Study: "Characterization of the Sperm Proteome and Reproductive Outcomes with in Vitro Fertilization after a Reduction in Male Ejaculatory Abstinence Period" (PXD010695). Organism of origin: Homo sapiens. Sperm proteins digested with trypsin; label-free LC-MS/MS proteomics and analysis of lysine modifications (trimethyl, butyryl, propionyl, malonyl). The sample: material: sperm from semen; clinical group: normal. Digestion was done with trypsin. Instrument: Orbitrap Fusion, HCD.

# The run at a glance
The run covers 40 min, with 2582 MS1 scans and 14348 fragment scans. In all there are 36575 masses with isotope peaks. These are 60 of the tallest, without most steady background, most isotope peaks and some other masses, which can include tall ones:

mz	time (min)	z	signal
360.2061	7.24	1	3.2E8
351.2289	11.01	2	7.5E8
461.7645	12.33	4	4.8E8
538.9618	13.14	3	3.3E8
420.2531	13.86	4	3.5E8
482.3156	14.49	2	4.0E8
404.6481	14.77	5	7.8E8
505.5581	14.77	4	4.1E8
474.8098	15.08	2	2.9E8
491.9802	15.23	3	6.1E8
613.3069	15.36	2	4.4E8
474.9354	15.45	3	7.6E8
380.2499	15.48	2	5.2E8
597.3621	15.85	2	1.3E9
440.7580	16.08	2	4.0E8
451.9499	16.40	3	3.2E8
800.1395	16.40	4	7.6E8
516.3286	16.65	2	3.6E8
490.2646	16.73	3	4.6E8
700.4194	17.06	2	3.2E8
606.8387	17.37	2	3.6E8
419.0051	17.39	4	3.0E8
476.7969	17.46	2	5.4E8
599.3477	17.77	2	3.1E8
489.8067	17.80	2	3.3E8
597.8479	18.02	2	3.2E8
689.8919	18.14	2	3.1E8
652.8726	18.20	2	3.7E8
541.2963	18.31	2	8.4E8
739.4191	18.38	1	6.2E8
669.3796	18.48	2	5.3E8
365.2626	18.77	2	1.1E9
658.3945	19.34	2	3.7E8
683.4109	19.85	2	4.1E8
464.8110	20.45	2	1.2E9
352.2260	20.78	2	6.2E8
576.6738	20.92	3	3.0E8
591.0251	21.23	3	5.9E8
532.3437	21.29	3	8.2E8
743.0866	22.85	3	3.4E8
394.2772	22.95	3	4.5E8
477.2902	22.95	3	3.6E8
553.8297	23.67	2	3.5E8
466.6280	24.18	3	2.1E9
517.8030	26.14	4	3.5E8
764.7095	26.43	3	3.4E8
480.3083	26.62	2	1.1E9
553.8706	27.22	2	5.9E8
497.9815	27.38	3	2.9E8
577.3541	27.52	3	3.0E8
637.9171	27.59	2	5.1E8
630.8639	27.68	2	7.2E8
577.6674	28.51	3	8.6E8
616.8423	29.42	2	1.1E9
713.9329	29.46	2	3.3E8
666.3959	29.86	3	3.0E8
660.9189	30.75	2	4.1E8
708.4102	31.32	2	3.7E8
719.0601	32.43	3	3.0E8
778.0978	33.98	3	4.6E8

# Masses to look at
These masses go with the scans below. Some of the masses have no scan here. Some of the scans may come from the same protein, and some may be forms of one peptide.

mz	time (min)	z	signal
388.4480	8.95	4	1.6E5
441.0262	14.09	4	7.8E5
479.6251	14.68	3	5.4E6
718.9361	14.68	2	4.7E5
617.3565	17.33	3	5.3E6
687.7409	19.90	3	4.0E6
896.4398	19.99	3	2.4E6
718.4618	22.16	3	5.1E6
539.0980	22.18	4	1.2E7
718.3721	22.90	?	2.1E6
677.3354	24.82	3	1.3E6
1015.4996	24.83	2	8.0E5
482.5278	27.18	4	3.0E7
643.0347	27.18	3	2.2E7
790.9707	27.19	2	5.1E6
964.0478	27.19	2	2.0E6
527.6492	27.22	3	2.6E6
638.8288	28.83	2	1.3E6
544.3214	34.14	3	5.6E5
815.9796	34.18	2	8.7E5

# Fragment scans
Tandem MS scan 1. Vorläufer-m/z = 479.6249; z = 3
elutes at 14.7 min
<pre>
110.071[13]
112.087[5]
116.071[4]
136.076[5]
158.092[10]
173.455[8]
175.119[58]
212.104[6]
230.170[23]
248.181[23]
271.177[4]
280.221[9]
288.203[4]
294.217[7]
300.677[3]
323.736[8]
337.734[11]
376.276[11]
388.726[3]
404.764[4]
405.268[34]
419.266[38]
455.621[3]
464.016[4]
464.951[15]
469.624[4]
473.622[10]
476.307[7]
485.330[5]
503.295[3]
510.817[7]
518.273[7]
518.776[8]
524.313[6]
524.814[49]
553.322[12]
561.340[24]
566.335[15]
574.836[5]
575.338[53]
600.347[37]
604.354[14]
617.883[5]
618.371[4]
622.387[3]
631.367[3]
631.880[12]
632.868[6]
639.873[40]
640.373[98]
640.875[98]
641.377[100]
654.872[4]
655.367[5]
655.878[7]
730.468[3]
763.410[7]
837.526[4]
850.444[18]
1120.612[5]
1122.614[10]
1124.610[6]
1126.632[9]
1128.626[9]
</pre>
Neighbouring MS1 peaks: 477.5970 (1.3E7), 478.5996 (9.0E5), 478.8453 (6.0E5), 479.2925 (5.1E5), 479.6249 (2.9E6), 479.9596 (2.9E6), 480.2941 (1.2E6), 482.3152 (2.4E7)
Peak annotations: 175.12 -> y1; 288.20 -> y2; 503.30 -> y4; 600.35 -> y5; 300.68 -> y5^2; 763.41 -> y6; 850.44 -> y7; 294.22 -> b1^2; 337.73 -> b2^2; 837.53 -> b3; 419.27 -> b3^2; 524.81 -> b5^2; 575.34 -> b6^2; 631.88 -> b7^2; 158.09 -> y1-17; 271.18 -> y2-17; 566.34 -> b6-18^2; 473.62 -> parent-18^3; 112.09 -> imm R-17; 136.08 -> imm Y; 230.17 -> cleaved tag
Peptide: [TMT6plex]-K[TMT6plex]SYPNTLR 99%
Protein: Tektin-3 (TEKT3, Q9BXF9)

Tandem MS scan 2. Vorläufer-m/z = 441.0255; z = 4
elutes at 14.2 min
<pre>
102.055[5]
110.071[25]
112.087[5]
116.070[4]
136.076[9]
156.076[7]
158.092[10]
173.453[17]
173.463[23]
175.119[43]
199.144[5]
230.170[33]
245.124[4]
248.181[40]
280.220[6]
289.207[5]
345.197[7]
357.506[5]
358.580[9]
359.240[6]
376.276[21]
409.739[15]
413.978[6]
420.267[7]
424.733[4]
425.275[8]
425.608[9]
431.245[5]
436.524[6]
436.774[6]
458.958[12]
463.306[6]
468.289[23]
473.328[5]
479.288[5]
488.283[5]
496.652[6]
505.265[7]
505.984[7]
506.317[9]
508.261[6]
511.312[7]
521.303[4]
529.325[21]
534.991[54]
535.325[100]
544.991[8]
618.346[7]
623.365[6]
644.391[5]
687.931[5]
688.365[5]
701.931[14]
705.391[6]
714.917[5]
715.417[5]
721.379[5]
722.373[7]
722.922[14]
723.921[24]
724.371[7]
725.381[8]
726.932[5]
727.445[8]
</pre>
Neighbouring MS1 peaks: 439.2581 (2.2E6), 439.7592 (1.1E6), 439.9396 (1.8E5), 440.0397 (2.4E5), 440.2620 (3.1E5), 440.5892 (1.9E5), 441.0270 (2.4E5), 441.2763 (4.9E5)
Peak annotations: 175.12 -> y1; 359.24 -> y3; 488.28 -> y4; 688.37 -> y6; 358.58 -> b3^3; 425.28 -> b5^3; 701.93 -> b6^2; 468.29 -> b6^3; 505.98 -> b7^3; 158.09 -> y1-17; 436.52 -> parent-18^4; 436.77 -> parent-17^4; 102.06 -> imm E; 112.09 -> imm R-17; 230.17 -> cleaved tag; 425.61 -> b5^3 iso1; 506.32 -> b7^3 iso1
Peptide: [TMT6plex]-K[TMT6plex]K[TMT6plex]EAEELAR 90%
Protein: STAM-binding protein (STAMBP, O95630)

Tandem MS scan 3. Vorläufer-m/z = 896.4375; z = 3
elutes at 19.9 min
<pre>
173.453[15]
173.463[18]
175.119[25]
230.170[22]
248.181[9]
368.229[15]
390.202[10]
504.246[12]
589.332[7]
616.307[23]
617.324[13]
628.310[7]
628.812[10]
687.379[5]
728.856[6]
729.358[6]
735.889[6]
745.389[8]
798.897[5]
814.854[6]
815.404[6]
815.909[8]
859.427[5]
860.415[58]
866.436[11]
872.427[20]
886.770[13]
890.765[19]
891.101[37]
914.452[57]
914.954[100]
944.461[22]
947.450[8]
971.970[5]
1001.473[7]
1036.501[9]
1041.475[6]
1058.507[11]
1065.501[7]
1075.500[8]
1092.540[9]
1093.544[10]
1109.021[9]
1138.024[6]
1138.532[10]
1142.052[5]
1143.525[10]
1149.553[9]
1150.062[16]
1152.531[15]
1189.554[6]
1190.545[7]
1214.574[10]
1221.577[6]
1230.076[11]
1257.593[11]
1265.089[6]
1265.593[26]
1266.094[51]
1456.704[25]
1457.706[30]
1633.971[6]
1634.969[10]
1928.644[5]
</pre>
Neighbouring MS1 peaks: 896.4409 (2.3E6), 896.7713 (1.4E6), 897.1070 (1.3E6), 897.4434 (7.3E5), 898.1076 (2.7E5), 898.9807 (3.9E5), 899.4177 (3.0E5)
Peak annotations: 175.12 -> y1; 687.38 -> y6; 944.46 -> y8; 1058.51 -> y9; 1189.55 -> y10; 1456.70 -> y13; 728.86 -> y13^2; 914.45 -> y16^2; 971.97 -> y17^2; 1092.54 -> y19^2; 1149.55 -> y20^2; 390.20 -> b1; 504.25 -> b2; 617.32 -> b3; 745.39 -> b4; 860.42 -> b5; 947.45 -> b6; 1075.50 -> b7; 616.31 -> b8^2; 815.40 -> b12^2; 872.43 -> b13^2; 368.23 -> y3-17; 1041.48 -> y9-17; 1214.57 -> b8-17; 1143.53 -> b18-17^2; 589.33 -> a3; 890.77 -> parent-17^3; 230.17 -> cleaved tag; 729.36 -> y13^2 iso1; 815.91 -> b12^2 iso1; 891.10 -> parent-17^3 iso1; 914.95 -> y16^2 iso1; 1150.06 -> y20^2 iso1; 1457.71 -> y13 iso1
Peptide: [TMT6plex]-C[Carbamidomethyl]NLQDSQRPGLMNPC[Carbamidomethyl]QSSPIR 99%
Protein: Coiled-coil domain-containing protein 200 (CCDC200, A0A1B0GVQ3)

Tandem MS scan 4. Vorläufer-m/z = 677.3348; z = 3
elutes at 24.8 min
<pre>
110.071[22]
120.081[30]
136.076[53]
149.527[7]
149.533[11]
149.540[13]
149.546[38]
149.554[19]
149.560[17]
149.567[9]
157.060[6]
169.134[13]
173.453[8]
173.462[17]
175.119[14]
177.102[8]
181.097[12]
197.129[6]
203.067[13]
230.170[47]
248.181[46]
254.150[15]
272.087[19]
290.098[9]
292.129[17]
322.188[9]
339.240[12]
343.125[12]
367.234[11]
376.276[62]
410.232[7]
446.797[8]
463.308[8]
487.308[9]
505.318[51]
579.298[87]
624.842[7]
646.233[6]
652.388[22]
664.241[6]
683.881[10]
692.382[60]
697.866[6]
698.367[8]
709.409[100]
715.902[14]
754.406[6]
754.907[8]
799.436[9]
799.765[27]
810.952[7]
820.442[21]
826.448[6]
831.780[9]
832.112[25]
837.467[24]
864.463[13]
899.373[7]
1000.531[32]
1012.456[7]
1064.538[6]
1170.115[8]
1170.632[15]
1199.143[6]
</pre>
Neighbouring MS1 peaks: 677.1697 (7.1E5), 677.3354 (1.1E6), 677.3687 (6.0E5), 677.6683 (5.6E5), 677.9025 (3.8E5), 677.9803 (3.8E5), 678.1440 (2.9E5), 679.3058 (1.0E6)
Peak annotations: 376.28 -> y1; 505.32 -> y2; 652.39 -> y3; 709.41 -> y4; 837.47 -> y5; 1000.53 -> y6; 1170.63 -> y8; 683.88 -> y10^2; 203.07 -> b2; 290.10 -> b3; 664.24 -> b7; 487.31 -> y2-18; 692.38 -> y4-17; 820.44 -> y5-17; 410.23 -> y5-18^2; 272.09 -> b3-18; 343.13 -> b4-18; 646.23 -> b7-18; 899.37 -> b10-18; 1012.46 -> b11-18; 169.13 -> int(PV-28); 197.13 -> int(PV); 254.15 -> int(PVG); 292.13 -> int(YQ); 367.23 -> int(PVGI); 120.08 -> imm F; 136.08 -> imm Y; 230.17 -> cleaved tag
Peptide: SDSASSEPVGIYQGFEK[TMT6plex] 99%
Protein: Protein kinase C delta type (PRKCD, Q05655)

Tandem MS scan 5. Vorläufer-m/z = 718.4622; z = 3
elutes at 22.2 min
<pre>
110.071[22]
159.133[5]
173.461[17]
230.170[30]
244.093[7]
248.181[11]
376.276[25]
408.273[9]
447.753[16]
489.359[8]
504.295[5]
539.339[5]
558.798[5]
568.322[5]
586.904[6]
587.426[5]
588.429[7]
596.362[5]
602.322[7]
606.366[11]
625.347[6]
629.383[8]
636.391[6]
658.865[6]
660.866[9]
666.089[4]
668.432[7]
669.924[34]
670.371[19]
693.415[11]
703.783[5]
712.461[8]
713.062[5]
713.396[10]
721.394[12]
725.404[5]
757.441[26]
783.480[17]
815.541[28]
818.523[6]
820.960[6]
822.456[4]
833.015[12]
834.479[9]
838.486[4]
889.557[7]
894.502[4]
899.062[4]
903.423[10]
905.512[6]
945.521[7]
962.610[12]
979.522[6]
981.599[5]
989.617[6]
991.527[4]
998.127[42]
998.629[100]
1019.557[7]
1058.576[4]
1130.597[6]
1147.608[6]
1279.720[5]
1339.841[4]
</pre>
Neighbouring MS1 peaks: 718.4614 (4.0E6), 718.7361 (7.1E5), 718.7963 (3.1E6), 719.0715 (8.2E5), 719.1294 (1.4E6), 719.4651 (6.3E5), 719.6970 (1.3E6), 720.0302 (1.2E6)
Peak annotations: 376.28 -> y1; 489.36 -> y2; 588.43 -> y3; 818.52 -> y5; 669.92 -> y7^2; 587.43 -> b1; 815.54 -> b3; 408.27 -> b3^2; 586.90 -> b4^2; 668.43 -> b5^2; 783.48 -> b7^2; 833.02 -> b8^2; 889.56 -> b9^2; 712.46 -> parent-18^3; 230.17 -> cleaved tag
Peptide: [TMT6plex]-K[TMT6plex]IDK[TMT6plex]YTEVLK[TMT6plex] 99%
Protein: Large ribosomal subunit protein uL13 (RPL13A, P40429)
Another precursor seems to contribute: [TMT6plex]-QASIQHIQNAIDTEK[TMT6plex], 3+, precursor 718.74. Ions: 606.37 -> y3; 629.38 -> b4; 721.39 -> y4; 757.44 -> b5; 834.48 -> y5; 894.50 -> b6; 905.51 -> y6; 1019.56 -> y7

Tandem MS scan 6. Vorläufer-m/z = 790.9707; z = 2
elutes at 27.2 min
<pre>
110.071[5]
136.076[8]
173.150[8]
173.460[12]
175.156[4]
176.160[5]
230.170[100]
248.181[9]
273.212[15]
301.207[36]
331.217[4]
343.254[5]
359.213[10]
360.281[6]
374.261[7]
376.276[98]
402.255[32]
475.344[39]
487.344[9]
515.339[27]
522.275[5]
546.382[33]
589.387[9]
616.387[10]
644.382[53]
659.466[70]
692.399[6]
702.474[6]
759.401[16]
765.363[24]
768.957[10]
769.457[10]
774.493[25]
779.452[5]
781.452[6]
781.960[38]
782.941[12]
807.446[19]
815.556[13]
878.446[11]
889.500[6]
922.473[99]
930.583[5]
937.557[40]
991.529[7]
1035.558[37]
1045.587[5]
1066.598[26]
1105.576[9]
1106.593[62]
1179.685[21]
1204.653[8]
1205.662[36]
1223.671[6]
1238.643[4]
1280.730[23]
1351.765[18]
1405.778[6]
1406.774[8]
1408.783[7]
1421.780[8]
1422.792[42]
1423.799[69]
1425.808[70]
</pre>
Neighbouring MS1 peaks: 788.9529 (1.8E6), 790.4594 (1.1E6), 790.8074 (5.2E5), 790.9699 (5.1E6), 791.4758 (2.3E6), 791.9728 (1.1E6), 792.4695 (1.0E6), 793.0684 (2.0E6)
Peak annotations: 376.28 -> y1; 475.34 -> y2; 546.38 -> y3; 659.47 -> y4; 774.49 -> y5; 937.56 -> y6; 1066.60 -> y7; 1179.69 -> y8; 1280.73 -> y9; 301.21 -> b1; 402.26 -> b2; 515.34 -> b3; 644.38 -> b4; 807.45 -> b5; 922.47 -> b6; 1035.56 -> b7; 1106.59 -> b8; 1205.66 -> b9; 273.21 -> a1; 374.26 -> a2; 487.34 -> a3; 616.39 -> a4; 779.45 -> a5; 781.96 -> parent-18^2; 136.08 -> imm Y; 230.17 -> cleaved tag
Peptide: [TMT6plex]-ATLEYDLAVK[TMT6plex] 99%
Protein: Tektin-3 (TEKT3, Q9BXF9)
Another precursor seems to contribute: [TMT6plex]-EYQDLLNVK[TMT6plex], 2+, precursor 790.46. Ions: 522.28 -> b2; 589.39 -> y3; 702.47 -> y4; 765.36 -> b4; 815.56 -> y5; 878.45 -> b5; 930.58 -> y6; 991.53 -> b6; 1105.58 -> b7

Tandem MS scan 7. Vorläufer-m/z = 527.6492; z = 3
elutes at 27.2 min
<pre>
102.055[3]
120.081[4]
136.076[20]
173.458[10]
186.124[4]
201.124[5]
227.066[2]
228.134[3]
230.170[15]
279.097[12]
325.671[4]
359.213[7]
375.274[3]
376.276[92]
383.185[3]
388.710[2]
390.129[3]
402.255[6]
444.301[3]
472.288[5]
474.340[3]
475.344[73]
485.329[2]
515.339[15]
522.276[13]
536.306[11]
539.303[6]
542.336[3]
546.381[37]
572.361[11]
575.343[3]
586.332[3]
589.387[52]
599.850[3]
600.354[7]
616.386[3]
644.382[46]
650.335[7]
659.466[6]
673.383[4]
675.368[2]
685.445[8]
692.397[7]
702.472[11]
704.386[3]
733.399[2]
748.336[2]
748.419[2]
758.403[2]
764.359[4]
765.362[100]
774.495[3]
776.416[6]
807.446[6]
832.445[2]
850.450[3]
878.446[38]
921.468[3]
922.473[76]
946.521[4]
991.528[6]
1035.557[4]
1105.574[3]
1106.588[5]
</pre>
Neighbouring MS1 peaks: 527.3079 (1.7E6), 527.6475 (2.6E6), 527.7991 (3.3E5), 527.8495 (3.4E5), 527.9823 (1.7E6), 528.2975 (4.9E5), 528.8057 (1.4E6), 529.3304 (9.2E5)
Same neutral mass as scan 6, in a different charge state and at about the same time. Shared peaks include that scan's b6, b7, b8, y1, y2, y3, y4 and y5.
Peak annotations: 376.28 -> y1; 475.34 -> y2; 546.38 -> y3; 659.47 -> y4; 774.50 -> y5; 402.26 -> b2; 515.34 -> b3; 644.38 -> b4; 807.45 -> b5; 922.47 -> b6; 1035.56 -> b7; 1106.59 -> b8; 616.39 -> a4; 279.10 -> int(YD); 102.06 -> imm E; 136.08 -> imm Y; 230.17 -> cleaved tag
Peptide: [TMT6plex]-ATLEYDLAVK[TMT6plex] 99%
Protein: Tektin-3 (TEKT3, Q9BXF9)
Another precursor seems to contribute: [TMT6plex]-EYQDLLNVK[TMT6plex], 3+, precursor 527.31. Ions: 522.28 -> b2; 589.39 -> y3; 650.34 -> b3; 702.47 -> y4; 765.36 -> b4; 878.45 -> b5; 991.53 -> b6; 1105.57 -> b7

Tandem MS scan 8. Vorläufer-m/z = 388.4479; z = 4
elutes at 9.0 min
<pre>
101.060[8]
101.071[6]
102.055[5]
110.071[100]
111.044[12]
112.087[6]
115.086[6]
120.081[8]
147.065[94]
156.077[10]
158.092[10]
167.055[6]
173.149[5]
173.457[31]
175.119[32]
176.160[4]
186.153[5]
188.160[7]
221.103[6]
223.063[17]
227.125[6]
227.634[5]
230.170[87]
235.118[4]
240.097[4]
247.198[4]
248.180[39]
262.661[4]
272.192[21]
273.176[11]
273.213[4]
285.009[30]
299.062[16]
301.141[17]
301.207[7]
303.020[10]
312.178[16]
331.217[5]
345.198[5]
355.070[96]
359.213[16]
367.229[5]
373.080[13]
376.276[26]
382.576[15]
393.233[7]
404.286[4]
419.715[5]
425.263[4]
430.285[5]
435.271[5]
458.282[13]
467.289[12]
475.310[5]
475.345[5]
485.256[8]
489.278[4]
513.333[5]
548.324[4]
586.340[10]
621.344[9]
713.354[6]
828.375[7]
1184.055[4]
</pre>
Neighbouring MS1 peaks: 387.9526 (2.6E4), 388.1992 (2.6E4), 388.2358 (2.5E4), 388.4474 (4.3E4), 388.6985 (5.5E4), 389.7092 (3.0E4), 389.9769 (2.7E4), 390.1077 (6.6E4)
Peak annotations: 175.12 -> y1; 312.18 -> y2; 425.26 -> y3; 713.35 -> y5; 828.38 -> y6; 359.21 -> b1; 458.28 -> b2; 586.34 -> b3; 419.72 -> b5^2; 158.09 -> y1-17; 331.22 -> a1; 430.29 -> a2; 101.07 -> imm Q; 102.06 -> imm E; 110.07 -> imm H; 112.09 -> imm R-17; 230.17 -> cleaved tag
Peptide: [TMT6plex]-EVQHN[Deamidated]C[Carbamidomethyl]QLHR 98%
Protein: PTB domain-containing engulfment adapter protein 1 (GULP1, Q9UBP9)

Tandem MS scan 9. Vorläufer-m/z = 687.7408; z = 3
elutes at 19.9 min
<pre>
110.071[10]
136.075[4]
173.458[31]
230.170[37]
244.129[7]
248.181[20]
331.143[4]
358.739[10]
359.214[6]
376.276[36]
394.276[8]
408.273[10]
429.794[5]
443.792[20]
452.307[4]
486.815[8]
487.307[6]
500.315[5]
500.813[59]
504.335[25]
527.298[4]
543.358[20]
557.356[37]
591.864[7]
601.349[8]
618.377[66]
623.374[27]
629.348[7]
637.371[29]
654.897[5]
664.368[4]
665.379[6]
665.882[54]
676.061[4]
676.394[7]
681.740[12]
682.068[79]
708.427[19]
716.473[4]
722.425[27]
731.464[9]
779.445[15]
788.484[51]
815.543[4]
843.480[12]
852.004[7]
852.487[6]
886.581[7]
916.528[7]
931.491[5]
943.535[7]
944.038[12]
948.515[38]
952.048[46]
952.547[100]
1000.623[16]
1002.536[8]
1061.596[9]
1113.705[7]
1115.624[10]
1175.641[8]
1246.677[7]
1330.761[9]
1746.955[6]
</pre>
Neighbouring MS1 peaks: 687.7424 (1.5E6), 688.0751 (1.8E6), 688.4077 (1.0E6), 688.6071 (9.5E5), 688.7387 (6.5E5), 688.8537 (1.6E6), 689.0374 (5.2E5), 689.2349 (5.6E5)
Peak annotations: 376.28 -> y1; 504.34 -> y2; 618.38 -> y3; 731.46 -> y4; 788.48 -> y5; 948.52 -> y6; 1061.60 -> y7; 1175.64 -> y8; 1246.68 -> y9; 852.00 -> y11^2; 359.21 -> b1; 716.47 -> b2; 358.74 -> b2^2; 815.54 -> b3; 408.27 -> b3^2; 886.58 -> b4; 443.79 -> b4^2; 1000.62 -> b5; 500.81 -> b5^2; 1113.71 -> b6; 557.36 -> b6^2; 637.37 -> b7^2; 1330.76 -> b8; 665.88 -> b8^2; 722.43 -> b9^2; 779.45 -> b10^2; 843.48 -> b11^2; 487.31 -> y2-17; 601.35 -> y3-17; 931.49 -> y6-17; 681.74 -> parent-18^3; 682.07 -> parent-17^3; 331.14 -> int(LC[Carbamidomethyl]G); 230.17 -> cleaved tag
Peptide: [TMT6plex]-EK[TMT6plex]VANLC[Carbamidomethyl]GINQK[TMT6plex] 99%
Protein: Protein kinase C delta type (PRKCD, Q05655)

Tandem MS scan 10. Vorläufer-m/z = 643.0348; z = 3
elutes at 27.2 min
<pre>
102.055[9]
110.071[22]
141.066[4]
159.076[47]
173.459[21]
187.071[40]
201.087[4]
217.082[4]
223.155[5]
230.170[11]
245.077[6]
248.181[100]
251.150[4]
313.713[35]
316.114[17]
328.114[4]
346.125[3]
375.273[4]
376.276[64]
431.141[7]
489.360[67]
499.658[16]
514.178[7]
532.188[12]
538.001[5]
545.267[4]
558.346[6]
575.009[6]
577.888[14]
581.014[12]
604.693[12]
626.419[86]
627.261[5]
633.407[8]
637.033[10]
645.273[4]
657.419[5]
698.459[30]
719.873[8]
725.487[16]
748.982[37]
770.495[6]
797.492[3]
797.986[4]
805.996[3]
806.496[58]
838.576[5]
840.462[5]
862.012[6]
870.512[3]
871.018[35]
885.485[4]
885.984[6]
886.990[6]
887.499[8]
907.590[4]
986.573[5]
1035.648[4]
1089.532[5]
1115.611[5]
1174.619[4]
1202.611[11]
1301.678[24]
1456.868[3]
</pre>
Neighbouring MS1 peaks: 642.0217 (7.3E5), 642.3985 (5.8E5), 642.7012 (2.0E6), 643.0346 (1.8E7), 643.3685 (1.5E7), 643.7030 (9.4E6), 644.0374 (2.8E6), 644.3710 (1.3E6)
Peak annotations: 376.28 -> y1; 489.36 -> y2; 626.42 -> y3; 313.71 -> y3^2; 725.49 -> y4; 838.58 -> y5; 1089.53 -> b8; 1202.61 -> b9; 1301.68 -> b10; 719.87 -> b11^2; 907.59 -> y6-18; 1035.65 -> y7-18; 1174.62 -> a9; 637.03 -> parent-18^3; 316.11 -> int(AED); 328.11 -> int(EDT-18); 346.13 -> int(EDT); 102.06 -> imm E; 110.07 -> imm H; 230.17 -> cleaved tag
Peptide: [TMT6plex]-DAEDTLQSLVHIK[TMT6plex] 99%
Protein: Tektin-3 (TEKT3, Q9BXF9)

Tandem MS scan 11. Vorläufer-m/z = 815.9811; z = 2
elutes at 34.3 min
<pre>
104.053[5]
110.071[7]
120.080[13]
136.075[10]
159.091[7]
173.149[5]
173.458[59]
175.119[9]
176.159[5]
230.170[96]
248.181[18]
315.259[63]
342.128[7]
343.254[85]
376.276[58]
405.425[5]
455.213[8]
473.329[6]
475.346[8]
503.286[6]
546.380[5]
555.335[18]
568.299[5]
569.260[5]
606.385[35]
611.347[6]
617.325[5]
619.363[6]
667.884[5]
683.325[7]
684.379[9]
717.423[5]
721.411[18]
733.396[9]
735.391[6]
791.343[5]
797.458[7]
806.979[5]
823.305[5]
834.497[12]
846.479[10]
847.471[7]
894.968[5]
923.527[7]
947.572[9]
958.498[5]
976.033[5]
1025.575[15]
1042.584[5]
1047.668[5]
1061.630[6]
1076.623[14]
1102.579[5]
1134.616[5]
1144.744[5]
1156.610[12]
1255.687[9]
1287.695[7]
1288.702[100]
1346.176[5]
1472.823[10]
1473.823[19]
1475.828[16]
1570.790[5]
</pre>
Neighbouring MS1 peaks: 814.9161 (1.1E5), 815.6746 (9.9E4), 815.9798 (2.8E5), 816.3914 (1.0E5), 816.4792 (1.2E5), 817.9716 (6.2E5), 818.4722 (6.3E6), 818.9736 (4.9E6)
Peak annotations: 376.28 -> y1; 475.35 -> y2; 606.39 -> y3; 721.41 -> y4; 834.50 -> y5; 947.57 -> y6; 1076.62 -> y7; 1288.70 -> y9; 343.25 -> b1; 555.34 -> b3; 684.38 -> b4; 797.46 -> b5; 1025.58 -> b7; 1156.61 -> b8; 1255.69 -> b9; 315.26 -> a1; 806.98 -> parent-18^2; 342.13 -> int(PDE); 455.21 -> int(PDEI); 568.30 -> int(PDEII); 683.33 -> int(PDEIID); 104.05 -> imm M; 230.17 -> cleaved tag
Peptide: [TMT6plex]-IPDEIIDMVK[TMT6plex] 99%
Protein: U6 snRNA-associated Sm-like protein LSm4 (LSM4, Q9Y4Z0)

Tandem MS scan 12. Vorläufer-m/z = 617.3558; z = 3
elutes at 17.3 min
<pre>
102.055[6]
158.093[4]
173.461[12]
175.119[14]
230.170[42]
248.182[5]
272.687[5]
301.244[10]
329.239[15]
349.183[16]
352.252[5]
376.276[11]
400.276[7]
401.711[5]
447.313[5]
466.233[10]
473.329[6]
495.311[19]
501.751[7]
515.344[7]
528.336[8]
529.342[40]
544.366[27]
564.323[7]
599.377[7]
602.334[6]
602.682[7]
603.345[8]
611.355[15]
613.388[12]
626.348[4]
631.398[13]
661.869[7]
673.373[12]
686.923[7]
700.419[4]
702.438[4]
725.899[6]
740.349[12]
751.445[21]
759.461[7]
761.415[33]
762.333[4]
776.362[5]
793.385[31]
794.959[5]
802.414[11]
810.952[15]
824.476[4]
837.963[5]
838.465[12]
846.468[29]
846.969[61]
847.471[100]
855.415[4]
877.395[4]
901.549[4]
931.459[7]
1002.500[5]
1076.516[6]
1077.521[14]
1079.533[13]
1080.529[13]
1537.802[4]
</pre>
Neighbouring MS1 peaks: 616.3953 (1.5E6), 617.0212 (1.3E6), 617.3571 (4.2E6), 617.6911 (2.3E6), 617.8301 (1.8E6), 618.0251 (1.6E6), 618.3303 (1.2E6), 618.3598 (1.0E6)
Peak annotations: 175.12 -> y1; 349.18 -> y3; 793.39 -> y7; 626.35 -> y9^2; 661.87 -> y10^2; 725.90 -> y11^2; 761.42 -> y12^2; 329.24 -> b1; 400.28 -> b2; 528.34 -> b3; 599.38 -> b4; 700.42 -> b5; 529.34 -> b6^2; 613.39 -> b8^2; 686.92 -> b9^2; 751.45 -> b10^2; 794.96 -> b11^2; 158.09 -> y1-17; 776.36 -> y7-17; 301.24 -> a1; 611.36 -> parent-18^3; 102.06 -> imm E; 230.17 -> cleaved tag
Peptide: [TMT6plex]-VAQATK[TMT6plex]PAFESSR 99%
Protein: RNA-binding motif protein, X-linked-like-2 (RBMXL2, O75526)

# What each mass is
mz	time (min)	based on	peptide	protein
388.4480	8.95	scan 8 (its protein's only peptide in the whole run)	[TMT6plex]-EVQHN[Deamidated]C[Carbamidomethyl]QLHR	GULP1 (rests on one peptide)
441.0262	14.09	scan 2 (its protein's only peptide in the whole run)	[TMT6plex]-K[TMT6plex]K[TMT6plex]EAEELAR	STAMBP (rests on one peptide)
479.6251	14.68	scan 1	[TMT6plex]-K[TMT6plex]SYPNTLR	TEKT3
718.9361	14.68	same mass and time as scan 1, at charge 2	[TMT6plex]-K[TMT6plex]SYPNTLR	TEKT3
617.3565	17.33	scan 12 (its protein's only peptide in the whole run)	[TMT6plex]-VAQATK[TMT6plex]PAFESSR	RBMXL2 (rests on one peptide)
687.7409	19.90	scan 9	[TMT6plex]-EK[TMT6plex]VANLC[Carbamidomethyl]GINQK[TMT6plex]	PRKCD
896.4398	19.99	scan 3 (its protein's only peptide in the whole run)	[TMT6plex]-C[Carbamidomethyl]NLQDSQRPGLMNPC[Carbamidomethyl]QSSPIR	CCDC200 (rests on one peptide)
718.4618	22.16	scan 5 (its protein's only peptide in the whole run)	[TMT6plex]-K[TMT6plex]IDK[TMT6plex]YTEVLK[TMT6plex]	RPL13A (rests on one peptide)
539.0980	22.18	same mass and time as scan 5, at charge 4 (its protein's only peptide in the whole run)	[TMT6plex]-K[TMT6plex]IDK[TMT6plex]YTEVLK[TMT6plex]	RPL13A (rests on one peptide)
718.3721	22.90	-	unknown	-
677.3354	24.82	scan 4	SDSASSEPVGIYQGFEK[TMT6plex]	PRKCD
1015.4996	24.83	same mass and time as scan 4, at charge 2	SDSASSEPVGIYQGFEK[TMT6plex]	PRKCD
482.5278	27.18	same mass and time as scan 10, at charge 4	[TMT6plex]-DAEDTLQSLVHIK[TMT6plex]	TEKT3
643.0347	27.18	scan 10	[TMT6plex]-DAEDTLQSLVHIK[TMT6plex]	TEKT3
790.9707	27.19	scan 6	[TMT6plex]-ATLEYDLAVK[TMT6plex]	TEKT3
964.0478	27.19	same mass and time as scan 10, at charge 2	[TMT6plex]-DAEDTLQSLVHIK[TMT6plex]	TEKT3
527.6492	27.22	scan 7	[TMT6plex]-ATLEYDLAVK[TMT6plex]	TEKT3
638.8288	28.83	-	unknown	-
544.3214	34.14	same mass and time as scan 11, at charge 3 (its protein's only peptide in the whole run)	[TMT6plex]-IPDEIIDMVK[TMT6plex]	LSM4 (rests on one peptide)
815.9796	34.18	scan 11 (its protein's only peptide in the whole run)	[TMT6plex]-IPDEIIDMVK[TMT6plex]	LSM4 (rests on one peptide)

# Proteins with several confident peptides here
- Scans 1, 6, 7 and 10: 3 peptides of Tektin-3 (TEKT3, Q9BXF9). These scans cover residues 440-462 and 478-485 of its 490 residues.
- Scans 4 and 9: 2 peptides of Protein kinase C delta type (PRKCD, Q05655). These scans cover residues 274-285 and 302-318 of its 676 residues.